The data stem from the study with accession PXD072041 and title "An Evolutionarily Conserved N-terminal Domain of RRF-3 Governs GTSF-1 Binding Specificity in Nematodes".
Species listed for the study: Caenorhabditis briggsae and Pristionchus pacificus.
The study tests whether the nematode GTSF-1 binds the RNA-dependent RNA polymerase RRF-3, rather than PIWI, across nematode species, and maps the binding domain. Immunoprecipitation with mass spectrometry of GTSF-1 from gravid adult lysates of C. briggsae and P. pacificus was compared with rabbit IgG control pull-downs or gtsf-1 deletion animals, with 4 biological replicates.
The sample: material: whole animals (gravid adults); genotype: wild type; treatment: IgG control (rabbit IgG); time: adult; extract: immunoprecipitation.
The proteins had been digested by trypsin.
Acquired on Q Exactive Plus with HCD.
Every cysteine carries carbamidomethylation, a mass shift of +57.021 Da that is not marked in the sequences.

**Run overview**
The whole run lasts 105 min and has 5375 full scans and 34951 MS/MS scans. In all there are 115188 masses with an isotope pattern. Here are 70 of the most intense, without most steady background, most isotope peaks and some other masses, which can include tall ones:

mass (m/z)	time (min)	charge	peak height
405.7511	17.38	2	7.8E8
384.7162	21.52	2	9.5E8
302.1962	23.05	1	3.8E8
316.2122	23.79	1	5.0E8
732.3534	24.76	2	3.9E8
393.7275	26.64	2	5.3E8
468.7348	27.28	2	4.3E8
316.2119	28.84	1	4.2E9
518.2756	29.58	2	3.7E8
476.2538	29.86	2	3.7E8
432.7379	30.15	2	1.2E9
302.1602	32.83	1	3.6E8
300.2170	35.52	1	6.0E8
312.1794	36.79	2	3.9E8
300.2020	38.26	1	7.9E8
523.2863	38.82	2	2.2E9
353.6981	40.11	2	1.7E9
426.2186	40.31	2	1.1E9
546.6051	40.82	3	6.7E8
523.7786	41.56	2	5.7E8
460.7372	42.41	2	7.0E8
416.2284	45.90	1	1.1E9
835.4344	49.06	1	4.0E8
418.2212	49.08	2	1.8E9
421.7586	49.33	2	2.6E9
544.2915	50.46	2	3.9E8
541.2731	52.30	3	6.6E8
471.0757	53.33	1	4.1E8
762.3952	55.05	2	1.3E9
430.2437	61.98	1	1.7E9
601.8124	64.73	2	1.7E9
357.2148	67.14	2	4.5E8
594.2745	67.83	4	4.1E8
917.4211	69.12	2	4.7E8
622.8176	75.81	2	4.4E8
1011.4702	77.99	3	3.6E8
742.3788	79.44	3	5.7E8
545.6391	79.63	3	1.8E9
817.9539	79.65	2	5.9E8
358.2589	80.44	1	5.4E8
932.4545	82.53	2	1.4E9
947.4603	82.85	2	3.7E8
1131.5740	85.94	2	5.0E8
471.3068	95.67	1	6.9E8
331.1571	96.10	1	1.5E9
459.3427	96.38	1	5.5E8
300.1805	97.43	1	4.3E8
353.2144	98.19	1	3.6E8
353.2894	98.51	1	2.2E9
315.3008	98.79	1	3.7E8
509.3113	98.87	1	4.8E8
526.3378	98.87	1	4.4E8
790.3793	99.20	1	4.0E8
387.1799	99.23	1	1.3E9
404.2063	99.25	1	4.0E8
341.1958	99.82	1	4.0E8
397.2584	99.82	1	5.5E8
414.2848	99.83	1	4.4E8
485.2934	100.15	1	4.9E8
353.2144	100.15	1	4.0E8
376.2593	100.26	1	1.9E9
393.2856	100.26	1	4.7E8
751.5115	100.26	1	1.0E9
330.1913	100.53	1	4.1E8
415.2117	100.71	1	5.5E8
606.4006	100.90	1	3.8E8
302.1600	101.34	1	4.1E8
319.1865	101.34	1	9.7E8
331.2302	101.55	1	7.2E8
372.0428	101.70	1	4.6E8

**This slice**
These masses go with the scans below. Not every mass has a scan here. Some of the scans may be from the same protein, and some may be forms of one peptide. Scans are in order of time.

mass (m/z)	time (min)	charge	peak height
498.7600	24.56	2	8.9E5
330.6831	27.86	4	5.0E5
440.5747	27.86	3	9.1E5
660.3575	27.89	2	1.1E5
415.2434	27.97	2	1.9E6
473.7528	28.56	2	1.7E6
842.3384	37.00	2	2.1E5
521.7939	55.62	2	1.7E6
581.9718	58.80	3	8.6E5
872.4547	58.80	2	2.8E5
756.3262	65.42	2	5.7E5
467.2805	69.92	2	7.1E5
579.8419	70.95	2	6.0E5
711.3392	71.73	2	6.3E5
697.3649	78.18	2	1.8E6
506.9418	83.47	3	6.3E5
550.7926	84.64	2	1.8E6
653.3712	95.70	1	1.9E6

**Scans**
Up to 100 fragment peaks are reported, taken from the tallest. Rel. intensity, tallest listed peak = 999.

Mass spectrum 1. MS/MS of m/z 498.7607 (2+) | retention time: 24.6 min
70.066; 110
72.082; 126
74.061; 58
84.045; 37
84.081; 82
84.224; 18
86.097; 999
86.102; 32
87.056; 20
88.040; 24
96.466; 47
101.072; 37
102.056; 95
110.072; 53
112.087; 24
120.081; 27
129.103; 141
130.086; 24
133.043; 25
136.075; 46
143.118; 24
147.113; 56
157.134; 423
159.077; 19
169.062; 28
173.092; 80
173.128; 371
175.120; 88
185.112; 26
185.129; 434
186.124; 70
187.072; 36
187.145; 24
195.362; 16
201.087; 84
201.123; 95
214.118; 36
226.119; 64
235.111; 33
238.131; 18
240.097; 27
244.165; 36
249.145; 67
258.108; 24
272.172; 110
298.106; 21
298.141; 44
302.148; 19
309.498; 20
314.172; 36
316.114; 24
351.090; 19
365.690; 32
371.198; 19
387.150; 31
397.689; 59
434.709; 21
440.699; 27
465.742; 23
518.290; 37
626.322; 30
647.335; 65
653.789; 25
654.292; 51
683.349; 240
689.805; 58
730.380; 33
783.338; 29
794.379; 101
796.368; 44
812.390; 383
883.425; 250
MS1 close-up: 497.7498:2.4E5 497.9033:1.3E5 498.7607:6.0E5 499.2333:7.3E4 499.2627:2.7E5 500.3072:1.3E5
Candidate peptides:
1. IAEGEPQPR (0.99)
Peak identities: 86.10: imm(L/I) | 185.13: b2 | 157.13: a2 | 812.39: y7 | 883.43: y8 | 683.35: y6 | 272.17: y2 | 70.07: imm(P) | 794.38: y7-18 | 102.06: imm(E) | 175.12: y1 | 201.09: internal AE | 173.09: internal AE-28 | 249.15: y4^2 | 226.12: internal PQ | 397.69: y7-18^2 | 84.05: imm(E-18) | 101.07: imm(Q) | 314.17: b3 | 187.07: internal EG | 387.15: internal AEGE | 626.32: y5 | 169.06: internal EG-18 | 240.10: internal AEG-18 | 316.11: internal EGE | 258.11: internal AEG | 112.09: imm(R-17) | 298.11: internal EGE-18 | 159.08: internal EG-28 | 371.20: b4

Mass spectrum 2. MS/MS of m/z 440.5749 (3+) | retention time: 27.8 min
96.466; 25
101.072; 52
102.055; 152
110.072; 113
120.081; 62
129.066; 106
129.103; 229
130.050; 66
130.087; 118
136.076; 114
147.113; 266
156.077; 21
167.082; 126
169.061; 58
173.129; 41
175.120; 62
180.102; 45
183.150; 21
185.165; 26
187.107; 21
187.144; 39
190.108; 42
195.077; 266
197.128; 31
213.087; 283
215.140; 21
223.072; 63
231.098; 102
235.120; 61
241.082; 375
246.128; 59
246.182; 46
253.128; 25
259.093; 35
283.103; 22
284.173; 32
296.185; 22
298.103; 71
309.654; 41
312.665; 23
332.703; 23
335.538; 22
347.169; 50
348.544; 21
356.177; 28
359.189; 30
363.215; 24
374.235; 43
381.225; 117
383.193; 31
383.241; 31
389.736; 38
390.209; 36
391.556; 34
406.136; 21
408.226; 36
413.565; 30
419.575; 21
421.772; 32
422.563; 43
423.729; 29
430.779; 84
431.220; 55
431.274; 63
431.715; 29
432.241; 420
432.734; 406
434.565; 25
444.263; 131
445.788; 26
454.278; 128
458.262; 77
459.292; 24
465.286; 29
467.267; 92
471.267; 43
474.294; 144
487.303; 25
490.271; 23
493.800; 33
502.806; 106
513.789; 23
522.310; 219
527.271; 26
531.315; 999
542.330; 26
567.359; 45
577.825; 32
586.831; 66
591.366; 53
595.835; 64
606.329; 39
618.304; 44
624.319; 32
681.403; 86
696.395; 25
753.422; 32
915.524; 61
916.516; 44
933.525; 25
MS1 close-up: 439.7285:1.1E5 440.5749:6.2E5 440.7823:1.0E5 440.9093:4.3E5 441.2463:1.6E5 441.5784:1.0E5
Candidate peptides:
1. EEGGSLRPLPHK (0.99)
Peak identities: 531.32: y10^2 | 241.08: b2-18 | 147.11: y1 | 129.10: y1-18 | 522.31: y10-18^2 | 102.06: a1 | 474.29: y8^2 | 454.28: internal SLRP | 130.09: y1-17 | 381.23: y3 | 110.07: imm(H) | 502.81: y9^2 | 231.10: a2 | 430.78: y7^2 | 298.10: b3-18 | 586.83: y11-18^2 | 595.84: y11^2 | 235.12: internal PH | 591.37: y5 | 374.24: y6^2 | 259.09: b2 | 493.80: y9-18^2 | 284.17: y2 | 465.29: y8-18^2 | 356.18: b7-18^2 | 434.57: parent-18^3 | 363.22: y3-18 | 296.19: y5^2 | 335.54: y9^3

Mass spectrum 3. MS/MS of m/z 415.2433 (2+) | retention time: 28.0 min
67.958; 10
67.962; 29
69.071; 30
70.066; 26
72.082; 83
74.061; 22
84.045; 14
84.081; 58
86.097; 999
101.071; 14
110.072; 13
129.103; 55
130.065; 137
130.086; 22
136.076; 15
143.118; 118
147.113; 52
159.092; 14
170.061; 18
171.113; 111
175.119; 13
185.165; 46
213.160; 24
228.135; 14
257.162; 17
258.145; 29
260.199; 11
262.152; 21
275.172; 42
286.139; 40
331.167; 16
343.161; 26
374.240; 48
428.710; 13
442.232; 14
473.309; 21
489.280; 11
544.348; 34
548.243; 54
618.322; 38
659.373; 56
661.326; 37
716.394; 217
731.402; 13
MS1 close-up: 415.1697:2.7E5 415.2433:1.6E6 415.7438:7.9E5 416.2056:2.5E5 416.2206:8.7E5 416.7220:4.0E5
Candidate peptides:
1. IGDAVVQK (0.99)
Peak identities: 86.10: imm(L/I) | 716.39: y7 | 143.12: a2 | 171.11: b2 | 72.08: imm(V) | 84.08: imm(K-17) | 659.37: y6 | 129.10: y1-18 | 147.11: y1 | 374.24: y3 | 275.17: y2 | 286.14: b3 | 544.35: y5 | 258.15: a3 | 343.16: internal GDAV | 130.09: y1-17 | 473.31: y4 | 257.16: y2-18 | 84.05: imm(Q-17) | 101.07: imm(Q) | 228.14: internal VQ

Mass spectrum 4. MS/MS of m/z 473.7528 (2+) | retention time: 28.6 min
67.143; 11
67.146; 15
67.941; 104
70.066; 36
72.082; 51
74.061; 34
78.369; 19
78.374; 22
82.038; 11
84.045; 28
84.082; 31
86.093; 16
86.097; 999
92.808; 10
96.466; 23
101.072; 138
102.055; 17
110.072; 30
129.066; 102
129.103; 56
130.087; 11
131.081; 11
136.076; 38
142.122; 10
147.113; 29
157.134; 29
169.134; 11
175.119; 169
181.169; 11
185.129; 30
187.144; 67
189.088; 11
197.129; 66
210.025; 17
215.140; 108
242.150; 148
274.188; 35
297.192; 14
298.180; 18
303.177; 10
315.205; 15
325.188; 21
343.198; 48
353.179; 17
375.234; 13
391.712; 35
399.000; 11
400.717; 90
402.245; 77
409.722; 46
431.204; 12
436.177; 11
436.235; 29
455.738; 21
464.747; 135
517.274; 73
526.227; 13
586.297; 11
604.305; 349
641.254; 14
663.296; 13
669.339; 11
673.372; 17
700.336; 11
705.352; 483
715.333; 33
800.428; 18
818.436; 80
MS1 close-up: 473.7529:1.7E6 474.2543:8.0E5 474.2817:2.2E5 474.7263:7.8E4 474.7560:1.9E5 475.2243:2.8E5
Candidate peptides:
1. GALTSDQVR (0.99)
Peak identities: 86.10: imm(L/I) | 705.35: y6 | 604.31: y5 | 175.12: y1 | 242.15: b3 | 101.07: a2 | 464.75: parent-18^2 | 215.14: internal LT | 129.07: b2 | 400.72: y7-18^2 | 818.44: y7 | 402.25: y3 | 517.27: y4 | 187.14: internal LT-28 | 197.13: internal LT-18 | 72.08: imm(V) | 343.20: b4 | 409.72: y7^2 | 274.19: y2 | 74.06: imm(T) | 185.13: internal AL | 157.13: internal AL-28 | 436.24: y8-18^2 | 84.05: imm(Q-17) | 325.19: b4-18 | 800.43: y7-18 | 353.18: y6^2 | 315.21: a4 | 586.30: y5-18 | 189.09: internal TS

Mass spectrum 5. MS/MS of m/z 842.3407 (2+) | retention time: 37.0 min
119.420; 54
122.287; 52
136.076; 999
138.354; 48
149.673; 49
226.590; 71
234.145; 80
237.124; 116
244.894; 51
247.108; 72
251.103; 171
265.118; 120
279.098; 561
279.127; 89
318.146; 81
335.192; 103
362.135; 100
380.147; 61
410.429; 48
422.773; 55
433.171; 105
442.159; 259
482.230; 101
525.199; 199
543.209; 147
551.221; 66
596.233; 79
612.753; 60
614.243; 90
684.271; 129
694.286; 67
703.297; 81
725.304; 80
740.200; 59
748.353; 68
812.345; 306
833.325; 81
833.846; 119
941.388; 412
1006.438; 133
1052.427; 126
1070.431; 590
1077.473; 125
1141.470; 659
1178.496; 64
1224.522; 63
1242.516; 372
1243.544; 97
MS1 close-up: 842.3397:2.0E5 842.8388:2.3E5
Candidate peptides:
1. YDYTAEESNEM[Oxidation]TSK (0.99)
Peak identities: 136.08: imm(Y) | 1141.47: y10 | 1070.43: y9 | 279.10: b2 | 941.39: y8 | 1242.52: y11 | 812.35: y7 | 442.16: b3 | 525.20: b4-18 | 251.10: a2 | 543.21: b4 | 1006.44: y9-64 | 1052.43: y9-18 | 1077.47: y10-64 | 265.12: internal YT | 237.12: internal YT-28 | 335.19: y3 | 482.23: y4 | 362.14: internal DYT-18 | 614.24: b5 | 833.33: parent-18^2 | 703.30: y12^2 | 234.15: y2 | 596.23: b5-18 | 247.11: internal YT-18 | 694.29: y12-18^2 | 380.15: internal DYT | 612.75: y11-18^2

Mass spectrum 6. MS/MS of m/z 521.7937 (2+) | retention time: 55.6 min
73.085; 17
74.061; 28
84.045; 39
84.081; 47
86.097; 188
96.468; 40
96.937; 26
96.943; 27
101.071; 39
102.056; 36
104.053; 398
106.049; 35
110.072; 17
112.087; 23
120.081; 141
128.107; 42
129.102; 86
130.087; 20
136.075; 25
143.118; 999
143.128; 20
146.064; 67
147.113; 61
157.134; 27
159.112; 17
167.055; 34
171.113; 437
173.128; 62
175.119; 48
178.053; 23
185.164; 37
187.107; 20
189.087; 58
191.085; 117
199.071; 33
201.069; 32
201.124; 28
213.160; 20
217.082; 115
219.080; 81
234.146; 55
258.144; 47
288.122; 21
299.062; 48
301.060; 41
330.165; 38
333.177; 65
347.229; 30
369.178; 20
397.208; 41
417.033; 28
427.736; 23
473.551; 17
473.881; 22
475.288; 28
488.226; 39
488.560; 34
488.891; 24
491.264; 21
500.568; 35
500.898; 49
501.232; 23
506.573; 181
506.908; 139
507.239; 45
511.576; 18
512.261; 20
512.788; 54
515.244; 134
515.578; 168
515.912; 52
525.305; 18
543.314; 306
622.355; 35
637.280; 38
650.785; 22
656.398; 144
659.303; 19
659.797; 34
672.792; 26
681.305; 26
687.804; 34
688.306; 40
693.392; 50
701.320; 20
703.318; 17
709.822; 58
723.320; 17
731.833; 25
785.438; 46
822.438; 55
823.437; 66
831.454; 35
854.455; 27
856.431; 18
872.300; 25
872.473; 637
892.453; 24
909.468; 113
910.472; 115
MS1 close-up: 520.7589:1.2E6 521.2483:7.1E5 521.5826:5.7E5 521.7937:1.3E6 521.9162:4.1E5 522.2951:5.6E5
Candidate peptides:
1. AVSELPLGEK (0.99)
Peak identities: 143.12: a2 | 872.47: y8 | 171.11: b2 | 543.31: y5 | 86.10: imm(L/I) | 656.40: y6 | 217.08: internal SE | 129.10: y1-18 | 333.18: y3 | 147.11: y1 | 189.09: internal SE-28 | 512.79: parent-18^2 | 258.14: b3 | 84.08: imm(K-17) | 785.44: y7 | 397.21: internal PLGE | 84.05: imm(E-18) | 330.17: internal SEL | 102.06: imm(E) | 199.07: internal SE-18 | 854.46: y8-18 | 427.74: y8-18^2 | 369.18: b4-18 | 130.09: y1-17 | 187.11: internal VS | 525.31: y5-18 | 159.11: internal VS-28

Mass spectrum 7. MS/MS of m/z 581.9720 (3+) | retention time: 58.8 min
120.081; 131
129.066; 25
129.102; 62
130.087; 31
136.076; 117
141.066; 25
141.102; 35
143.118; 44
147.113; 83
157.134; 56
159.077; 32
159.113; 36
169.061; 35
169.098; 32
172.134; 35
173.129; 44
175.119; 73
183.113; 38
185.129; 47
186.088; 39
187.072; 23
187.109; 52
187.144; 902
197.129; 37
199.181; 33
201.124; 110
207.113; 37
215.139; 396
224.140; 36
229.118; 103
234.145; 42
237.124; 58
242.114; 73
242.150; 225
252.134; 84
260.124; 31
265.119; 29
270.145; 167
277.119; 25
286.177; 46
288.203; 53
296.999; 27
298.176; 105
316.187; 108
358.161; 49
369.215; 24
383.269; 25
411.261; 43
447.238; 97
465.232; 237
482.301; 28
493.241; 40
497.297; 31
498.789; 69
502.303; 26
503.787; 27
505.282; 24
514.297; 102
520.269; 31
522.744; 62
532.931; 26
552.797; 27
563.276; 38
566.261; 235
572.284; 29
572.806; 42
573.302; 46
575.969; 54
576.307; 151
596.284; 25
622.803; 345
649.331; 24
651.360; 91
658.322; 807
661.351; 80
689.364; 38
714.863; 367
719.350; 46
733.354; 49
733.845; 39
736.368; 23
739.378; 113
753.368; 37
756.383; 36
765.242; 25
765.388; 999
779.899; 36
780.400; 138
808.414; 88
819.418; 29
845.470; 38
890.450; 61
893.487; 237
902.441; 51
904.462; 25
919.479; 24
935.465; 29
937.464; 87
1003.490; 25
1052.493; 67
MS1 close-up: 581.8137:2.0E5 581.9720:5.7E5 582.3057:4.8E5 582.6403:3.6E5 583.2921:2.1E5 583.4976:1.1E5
Candidate peptides:
1. TLTIALSDGGRPDNTGR (0.99)
Peak identities: 765.39: y15^2 | 187.14: a2 | 658.32: y13^2 | 215.14: b2 | 714.86: y14^2 | 622.80: y12^2 | 465.23: y9^2 | 566.26: y11^2 | 201.12: internal LS | 316.19: b3 | 298.18: b3-18 | 175.12: y1 | 522.74: y10^2 | 157.13: internal IA-28 | 575.97: parent-18^3 | 185.13: internal IA | 286.18: internal TIA | 173.13: internal LS-28 | 411.26: b4-18 | 183.11: internal LS-18 | 197.13: b2-18 | 756.38: y15-18^2 | 159.08: internal TG | 482.30: b5-18 | 141.07: internal TG-18

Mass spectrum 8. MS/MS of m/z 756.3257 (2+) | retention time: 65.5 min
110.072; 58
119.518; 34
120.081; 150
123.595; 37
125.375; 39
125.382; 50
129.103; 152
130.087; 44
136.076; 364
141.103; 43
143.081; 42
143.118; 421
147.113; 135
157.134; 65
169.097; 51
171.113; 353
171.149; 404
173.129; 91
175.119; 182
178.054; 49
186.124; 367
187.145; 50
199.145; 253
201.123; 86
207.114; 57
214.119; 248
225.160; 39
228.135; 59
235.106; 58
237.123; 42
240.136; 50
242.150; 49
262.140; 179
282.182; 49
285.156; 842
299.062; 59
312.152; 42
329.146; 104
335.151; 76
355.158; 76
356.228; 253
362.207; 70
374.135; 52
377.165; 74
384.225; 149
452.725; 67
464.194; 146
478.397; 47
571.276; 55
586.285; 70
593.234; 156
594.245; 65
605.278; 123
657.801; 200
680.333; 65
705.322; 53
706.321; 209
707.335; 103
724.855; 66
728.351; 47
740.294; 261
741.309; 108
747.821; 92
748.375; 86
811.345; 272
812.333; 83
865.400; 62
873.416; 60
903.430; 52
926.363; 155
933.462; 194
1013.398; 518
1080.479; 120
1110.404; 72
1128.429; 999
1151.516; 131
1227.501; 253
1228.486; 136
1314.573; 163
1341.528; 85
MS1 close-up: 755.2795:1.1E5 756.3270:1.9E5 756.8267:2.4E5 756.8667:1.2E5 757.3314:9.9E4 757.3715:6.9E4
Candidate peptides:
1. GLNVDSDAFEECR (0.99)
Peak identities: 1128.43: y9 | 285.16: b3 | 1013.40: y8 | 143.12: a2 | 186.12: internal NV-28 | 171.11: b2 | 811.35: y6 | 740.29: y5 | 356.23: a4 | 1227.50: y10 | 214.12: internal NV | 175.12: y1 | 593.23: y4 | 926.36: y7 | 120.08: imm(F) | 384.23: b4 | 464.19: y3 | 329.15: internal NVD | 747.82: parent-17^2 | 1341.53: y11 | 335.15: y2 | 1110.40: y9-18 | 586.29: b6 | 228.14: internal LN

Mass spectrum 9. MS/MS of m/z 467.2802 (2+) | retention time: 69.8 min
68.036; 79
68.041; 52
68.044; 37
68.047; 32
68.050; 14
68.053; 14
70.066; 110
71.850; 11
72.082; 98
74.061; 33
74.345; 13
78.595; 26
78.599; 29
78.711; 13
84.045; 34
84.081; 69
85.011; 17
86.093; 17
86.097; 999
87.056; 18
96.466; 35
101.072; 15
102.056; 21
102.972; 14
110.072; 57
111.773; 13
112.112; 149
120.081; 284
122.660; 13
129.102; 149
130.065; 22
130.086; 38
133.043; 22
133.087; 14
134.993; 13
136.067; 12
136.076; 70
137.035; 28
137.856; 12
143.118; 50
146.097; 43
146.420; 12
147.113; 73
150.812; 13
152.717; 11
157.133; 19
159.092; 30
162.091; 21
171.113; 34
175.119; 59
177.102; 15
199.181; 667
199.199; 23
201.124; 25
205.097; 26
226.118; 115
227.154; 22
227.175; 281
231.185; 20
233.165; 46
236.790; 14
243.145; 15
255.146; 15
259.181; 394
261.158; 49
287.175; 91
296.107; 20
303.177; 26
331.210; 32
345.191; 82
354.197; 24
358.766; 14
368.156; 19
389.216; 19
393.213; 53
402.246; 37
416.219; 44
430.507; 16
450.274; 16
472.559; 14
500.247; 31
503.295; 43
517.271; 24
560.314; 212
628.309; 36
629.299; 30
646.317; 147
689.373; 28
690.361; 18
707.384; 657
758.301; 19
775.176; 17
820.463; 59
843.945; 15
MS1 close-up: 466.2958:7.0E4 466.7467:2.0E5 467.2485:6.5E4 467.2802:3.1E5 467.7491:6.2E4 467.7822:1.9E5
Candidate peptides:
1. LLFGTAGVR (0.98)
Peak identities: 86.10: imm(L/I) | 199.18: a2 | 707.38: y7 | 120.08: imm(F) | 227.18: b2 | 560.31: y6 | 72.08: imm(V) | 345.19: y7-18^2 | 175.12: y1 | 820.46: y8 | 261.16: internal LF | 233.17: internal LF-28 | 503.30: y5 | 402.25: y4 | 74.06: imm(T) | 331.21: y3 | 689.37: y7-18 | 205.10: internal FG | 354.20: y7^2 | 690.36: y7-17 | 177.10: internal FG-28 | 243.15: y5-18^2

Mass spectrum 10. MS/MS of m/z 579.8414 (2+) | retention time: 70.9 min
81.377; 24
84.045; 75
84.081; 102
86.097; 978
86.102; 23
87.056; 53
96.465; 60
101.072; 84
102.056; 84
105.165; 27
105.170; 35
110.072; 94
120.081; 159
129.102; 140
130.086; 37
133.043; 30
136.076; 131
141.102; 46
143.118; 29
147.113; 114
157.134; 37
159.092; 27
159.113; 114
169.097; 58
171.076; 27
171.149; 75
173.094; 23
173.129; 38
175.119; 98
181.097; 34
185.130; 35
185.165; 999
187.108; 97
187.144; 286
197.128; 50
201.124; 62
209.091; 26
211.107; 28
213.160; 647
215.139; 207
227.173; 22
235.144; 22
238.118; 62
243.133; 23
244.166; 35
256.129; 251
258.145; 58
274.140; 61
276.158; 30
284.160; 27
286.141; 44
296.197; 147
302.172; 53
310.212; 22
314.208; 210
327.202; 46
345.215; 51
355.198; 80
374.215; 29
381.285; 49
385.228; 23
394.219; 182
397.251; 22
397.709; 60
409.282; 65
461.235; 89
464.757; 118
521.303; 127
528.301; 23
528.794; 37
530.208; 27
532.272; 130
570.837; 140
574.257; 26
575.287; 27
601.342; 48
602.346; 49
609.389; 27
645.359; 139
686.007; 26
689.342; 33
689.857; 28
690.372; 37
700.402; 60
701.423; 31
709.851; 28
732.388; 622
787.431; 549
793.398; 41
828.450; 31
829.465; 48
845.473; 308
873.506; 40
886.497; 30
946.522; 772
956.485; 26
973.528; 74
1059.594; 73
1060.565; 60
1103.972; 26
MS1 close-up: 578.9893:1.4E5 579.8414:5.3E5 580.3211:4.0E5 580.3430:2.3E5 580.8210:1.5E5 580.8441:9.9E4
Candidate peptides:
1. VLTLSIANAEK (0.99)
Peak identities: 185.17: a2 | 86.10: imm(L/I) | 946.52: y9 | 213.16: b2 | 732.39: y7 | 845.47: y8 | 187.14: internal LT-28 | 314.21: b3 | 215.14: internal LT | 296.20: b3-18 | 129.10: y1-18 | 570.84: parent-18^2 | 645.36: y6 | 532.27: y5 | 521.30: y10-18^2 | 464.76: y9-18^2 | 147.11: y1 | 84.08: imm(K-17) | 461.24: y4 | 102.06: imm(E) | 84.05: imm(E-18) | 409.28: b4-18 | 201.12: internal LS | 258.15: y2-18 | 87.06: imm(N) | 302.17: internal TLS | 197.13: internal LT-18 | 173.13: internal LS-28 | 130.09: y1-17 | 157.13: internal IA-28 | 185.13: internal IA | 828.45: y8-17 | 276.16: y2 | 284.16: internal TLS-18
Likely co-fragmented peptide: VSSVPSLDSLR, charge 2, m/z 580.32; its peaks: 175.12: y1 | 187.11: b2 | 274.14: b3 | 787.43: y7 | 886.50: y8 | 973.53: y9 | 1060.57: y10

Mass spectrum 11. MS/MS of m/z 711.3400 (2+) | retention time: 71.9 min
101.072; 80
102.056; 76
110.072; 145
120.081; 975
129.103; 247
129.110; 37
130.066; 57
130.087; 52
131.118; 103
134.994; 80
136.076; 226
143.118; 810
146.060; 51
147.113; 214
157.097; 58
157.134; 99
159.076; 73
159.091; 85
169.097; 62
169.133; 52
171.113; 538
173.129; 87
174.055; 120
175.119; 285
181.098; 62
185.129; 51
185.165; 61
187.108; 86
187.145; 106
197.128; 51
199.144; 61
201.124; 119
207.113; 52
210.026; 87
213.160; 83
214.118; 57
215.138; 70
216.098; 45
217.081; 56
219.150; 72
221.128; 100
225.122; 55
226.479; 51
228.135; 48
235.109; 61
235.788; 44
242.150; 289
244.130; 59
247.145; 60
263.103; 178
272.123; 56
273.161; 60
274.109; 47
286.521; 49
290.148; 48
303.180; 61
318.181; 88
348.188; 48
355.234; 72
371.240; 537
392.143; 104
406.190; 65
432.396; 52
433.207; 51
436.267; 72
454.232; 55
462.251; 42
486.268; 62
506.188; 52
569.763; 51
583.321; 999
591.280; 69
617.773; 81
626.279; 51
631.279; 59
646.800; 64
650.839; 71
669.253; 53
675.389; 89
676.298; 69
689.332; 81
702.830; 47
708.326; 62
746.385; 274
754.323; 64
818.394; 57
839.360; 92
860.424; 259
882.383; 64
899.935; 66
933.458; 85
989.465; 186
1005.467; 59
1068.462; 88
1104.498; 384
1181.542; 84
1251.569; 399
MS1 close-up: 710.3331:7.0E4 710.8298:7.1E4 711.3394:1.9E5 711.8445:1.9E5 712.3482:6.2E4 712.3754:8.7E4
Candidate peptides:
1. AVFDENYPDPVR (0.99)
Peak identities: 583.32: y5 | 120.08: imm(F) | 143.12: a2 | 171.11: b2 | 371.24: y3 | 1251.57: y10 | 1104.50: y9 | 175.12: y1 | 746.39: y6 | 860.42: y7 | 136.08: imm(Y) | 989.47: y8 | 263.10: internal FD | 392.14: internal FDE | 839.36: b7 | 318.18: b3 | 617.77: y10-17^2 | 102.06: imm(E) | 219.15: internal VF-28 | 676.30: b6 | 486.27: y4 | 235.11: internal FD-28 | 247.15: internal VF | 169.13: internal PV-28 | 506.19: internal FDEN | 197.13: internal PV | 433.21: b4 | 702.83: parent-17^2

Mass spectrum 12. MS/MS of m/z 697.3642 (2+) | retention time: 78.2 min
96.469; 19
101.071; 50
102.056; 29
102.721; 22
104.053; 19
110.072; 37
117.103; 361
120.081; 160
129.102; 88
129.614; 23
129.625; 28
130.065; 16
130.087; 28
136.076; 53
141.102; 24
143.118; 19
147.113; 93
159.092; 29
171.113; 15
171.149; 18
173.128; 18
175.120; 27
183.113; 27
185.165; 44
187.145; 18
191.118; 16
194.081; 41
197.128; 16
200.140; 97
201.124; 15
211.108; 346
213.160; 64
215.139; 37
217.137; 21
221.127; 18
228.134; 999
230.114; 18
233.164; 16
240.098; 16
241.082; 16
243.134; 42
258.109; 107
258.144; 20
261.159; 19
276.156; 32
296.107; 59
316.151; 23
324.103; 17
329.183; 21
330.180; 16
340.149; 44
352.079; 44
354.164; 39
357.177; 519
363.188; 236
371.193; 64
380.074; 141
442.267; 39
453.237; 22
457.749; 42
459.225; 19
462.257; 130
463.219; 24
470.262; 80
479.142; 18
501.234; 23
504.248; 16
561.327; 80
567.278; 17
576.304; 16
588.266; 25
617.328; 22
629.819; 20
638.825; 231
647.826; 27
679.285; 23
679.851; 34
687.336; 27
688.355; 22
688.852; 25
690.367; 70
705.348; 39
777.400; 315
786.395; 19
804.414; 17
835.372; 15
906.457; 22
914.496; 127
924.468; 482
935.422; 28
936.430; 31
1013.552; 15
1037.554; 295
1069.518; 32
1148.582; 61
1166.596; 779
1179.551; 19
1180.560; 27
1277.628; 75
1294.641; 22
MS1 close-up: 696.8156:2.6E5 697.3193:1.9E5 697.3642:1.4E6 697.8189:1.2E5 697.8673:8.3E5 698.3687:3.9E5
Candidate peptides:
1. VQELFSEVVSEK (0.99)
Peak identities: 228.13: b2 | 1166.60: y10 | 357.18: b3 | 924.47: y8 | 211.11: b2-17 | 777.40: y7 | 1037.55: y9 | 363.19: y3 | 638.83: y11-18^2 | 120.08: imm(F) | 462.26: y4 | 258.11: internal QE | 200.14: a2 | 147.11: y1 | 129.10: y1-18 | 470.26: b4 | 561.33: y5 | 1277.63: y11-17 | 690.37: y6 | 371.19: internal QEL | 1148.58: y10-18 | 101.07: imm(Q) | 340.15: b3-17 | 243.13: internal EL | 442.27: a4 | 215.14: internal EL-28 | 276.16: y2 | 102.06: imm(E) | 130.09: y1-17 | 647.83: y11^2 | 687.34: b6-17 | 688.85: parent-17^2 | 463.22: internal FSEV | 316.15: internal SEV | 906.46: y8-18 | 453.24: b4-17 | 688.36: parent-18^2 | 617.33: b5 | 329.18: a3 | 258.14: y2-18 | 261.16: internal LF | 230.11: internal QE-28 | 233.16: internal LF-28 | 240.10: internal QE-18

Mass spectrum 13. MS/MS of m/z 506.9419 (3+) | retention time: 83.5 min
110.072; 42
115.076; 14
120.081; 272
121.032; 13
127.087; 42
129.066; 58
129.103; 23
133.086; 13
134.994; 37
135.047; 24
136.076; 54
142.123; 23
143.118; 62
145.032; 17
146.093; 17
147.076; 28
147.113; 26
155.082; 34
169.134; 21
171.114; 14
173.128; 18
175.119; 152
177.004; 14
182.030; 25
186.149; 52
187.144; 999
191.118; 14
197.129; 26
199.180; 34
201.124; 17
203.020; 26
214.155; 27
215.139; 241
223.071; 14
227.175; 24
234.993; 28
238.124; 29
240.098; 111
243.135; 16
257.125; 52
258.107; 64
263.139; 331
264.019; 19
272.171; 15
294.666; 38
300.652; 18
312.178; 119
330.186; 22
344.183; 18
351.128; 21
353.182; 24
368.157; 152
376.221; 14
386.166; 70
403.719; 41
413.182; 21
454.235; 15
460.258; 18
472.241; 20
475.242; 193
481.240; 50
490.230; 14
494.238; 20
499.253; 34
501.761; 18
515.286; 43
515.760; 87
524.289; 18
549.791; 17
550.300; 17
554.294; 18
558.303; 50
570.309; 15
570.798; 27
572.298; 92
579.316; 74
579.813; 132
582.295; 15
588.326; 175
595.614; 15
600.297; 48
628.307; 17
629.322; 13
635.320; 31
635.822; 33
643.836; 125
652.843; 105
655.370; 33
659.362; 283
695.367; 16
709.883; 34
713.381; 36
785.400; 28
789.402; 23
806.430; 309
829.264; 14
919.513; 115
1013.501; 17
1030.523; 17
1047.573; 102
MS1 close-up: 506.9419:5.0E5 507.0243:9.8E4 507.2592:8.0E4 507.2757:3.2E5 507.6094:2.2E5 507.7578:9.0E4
Candidate peptides:
1. TLEQQLFALYHR (0.99)
Peak identities: 187.14: a2 | 806.43: y6 | 659.36: y5 | 120.08: imm(F) | 215.14: b2 | 475.24: y3 | 588.33: y4 | 175.12: y1 | 368.16: internal EQQ-18 | 579.81: y9-17^2 | 643.84: y10-18^2 | 312.18: y2 | 919.51: y7 | 240.10: internal EQ-18 | 652.84: y10^2 | 1047.57: y8 | 386.17: internal EQQ | 258.11: internal EQ | 136.08: imm(Y) | 257.13: internal QQ | 600.30: b5 | 110.07: imm(H) | 403.72: y6^2 | 294.67: y4^2 | 713.38: b6 | 499.25: internal LEQQ | 238.12: y3^2 | 197.13: b2-18 | 789.40: y6-17 | 330.19: y5^2 | 472.24: b4 | 344.18: b3 | 524.29: y8^2 | 460.26: y7^2 | 243.14: internal LE | 695.37: b6-18 | 582.30: b5-18 | 454.24: b4-18

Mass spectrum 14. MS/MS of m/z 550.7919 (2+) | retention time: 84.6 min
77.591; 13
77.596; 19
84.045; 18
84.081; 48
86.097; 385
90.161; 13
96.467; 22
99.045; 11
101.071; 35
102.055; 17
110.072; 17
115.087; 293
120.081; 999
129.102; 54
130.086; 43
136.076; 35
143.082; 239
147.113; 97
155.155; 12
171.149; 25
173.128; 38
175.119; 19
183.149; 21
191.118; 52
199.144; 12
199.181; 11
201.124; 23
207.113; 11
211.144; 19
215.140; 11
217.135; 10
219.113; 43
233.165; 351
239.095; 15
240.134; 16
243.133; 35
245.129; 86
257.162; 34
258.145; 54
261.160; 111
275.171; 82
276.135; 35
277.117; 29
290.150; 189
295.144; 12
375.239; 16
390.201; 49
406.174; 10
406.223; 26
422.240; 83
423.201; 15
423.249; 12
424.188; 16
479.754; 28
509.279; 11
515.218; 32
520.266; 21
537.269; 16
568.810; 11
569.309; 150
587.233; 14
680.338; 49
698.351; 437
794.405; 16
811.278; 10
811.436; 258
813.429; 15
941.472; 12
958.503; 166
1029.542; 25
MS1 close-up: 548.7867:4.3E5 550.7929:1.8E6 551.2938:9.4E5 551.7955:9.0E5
Candidate peptides:
1. AAFIEFFQK (0.99)
Peak identities: 120.08: imm(F) | 698.35: y5 | 86.10: imm(L/I) | 233.17: internal FI-28 | 115.09: a2 | 811.44: y6 | 143.08: b2 | 290.15: b3 | 958.50: y7 | 569.31: y4 | 261.16: internal FI | 147.11: y1 | 422.24: y3 | 275.17: y2 | 258.15: y2-17 | 129.10: y1-18 | 191.12: internal AF-28 | 680.34: y5-18 | 390.20: internal FIE | 84.08: imm(K-17) | 219.11: internal AF | 130.09: y1-17 | 243.13: internal IE | 101.07: imm(Q) | 276.14: internal FQ | 257.16: y2-18 | 277.12: internal EF | 479.75: y7^2 | 406.22: y6^2 | 1029.54: y8 | 84.05: imm(E-18) | 102.06: imm(E) | 424.19: internal EFF | 794.41: y6-17 | 537.27: internal FIEF | 423.20: internal FFQ | 941.47: y7-17 | 295.14: internal FF | 215.14: internal IE-28 | 406.17: internal EFF-18

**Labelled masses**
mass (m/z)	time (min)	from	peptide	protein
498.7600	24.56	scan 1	IAEGEPQPR	WD40 domain-containing protein (A0A2A6B454)
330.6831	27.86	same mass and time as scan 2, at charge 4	EEGGSLRPLPHK	Alanine--tRNA ligase (A0A2A6BL30)
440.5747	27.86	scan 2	EEGGSLRPLPHK	Alanine--tRNA ligase (A0A2A6BL30)
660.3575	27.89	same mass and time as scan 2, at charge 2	EEGGSLRPLPHK	Alanine--tRNA ligase (A0A2A6BL30)
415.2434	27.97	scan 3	IGDAVVQK	Alanine--tRNA ligase (A0A2A6BL30)
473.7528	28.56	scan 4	GALTSDQVR	Alanine--tRNA ligase (A0A2A6BL30)
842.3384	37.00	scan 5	YDYTAEESNEM[Oxidation]TSK	Alanine--tRNA ligase (A0A2A6BL30)
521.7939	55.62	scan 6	AVSELPLGEK	Alanine--tRNA ligase (A0A2A6BL30)
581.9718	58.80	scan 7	TLTIALSDGGRPDNTGR	Alanine--tRNA ligase (A0A2A6BL30)
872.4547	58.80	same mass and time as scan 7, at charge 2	TLTIALSDGGRPDNTGR	Alanine--tRNA ligase (A0A2A6BL30)
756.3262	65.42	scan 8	GLNVDSDAFEECR	Alanine--tRNA ligase (A0A2A6BL30)
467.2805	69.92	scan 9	LLFGTAGVR	WD40 domain-containing protein (A0A2A6B454)
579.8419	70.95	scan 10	VLTLSIANAEK	WD40 domain-containing protein (A0A2A6B454)
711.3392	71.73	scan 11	AVFDENYPDPVR	Alanine--tRNA ligase (A0A2A6BL30)
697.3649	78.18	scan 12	VQELFSEVVSEK	Alanine--tRNA ligase (A0A2A6BL30)
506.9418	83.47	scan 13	TLEQQLFALYHR	WD40 domain-containing protein (A0A2A6B454)
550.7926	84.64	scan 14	AAFIEFFQK	Alanine--tRNA ligase (A0A2A6BL30)
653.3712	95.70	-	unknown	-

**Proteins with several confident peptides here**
- Scans 1, 9, 10 and 13: 4 peptides of WD40 domain-containing protein (WBGene00111171, A0A2A6B454, Pristionchus pacificus). These scans cover residues 393-401, 526-534, 634-644 and 790-801 of its 940 residues.
- Scans 2, 3, 4, 5, 6, 7, 8, 11, 12 and 14: 10 peptides of Alanine--tRNA ligase (WBGene00113192, A0A2A6BL30, Pristionchus pacificus). These scans cover residues 11-19, 224-235, 303-319, 395-404, 433-445, 487-500, 586-593, 643-651, 685-696 and 775-786 of its 965 residues.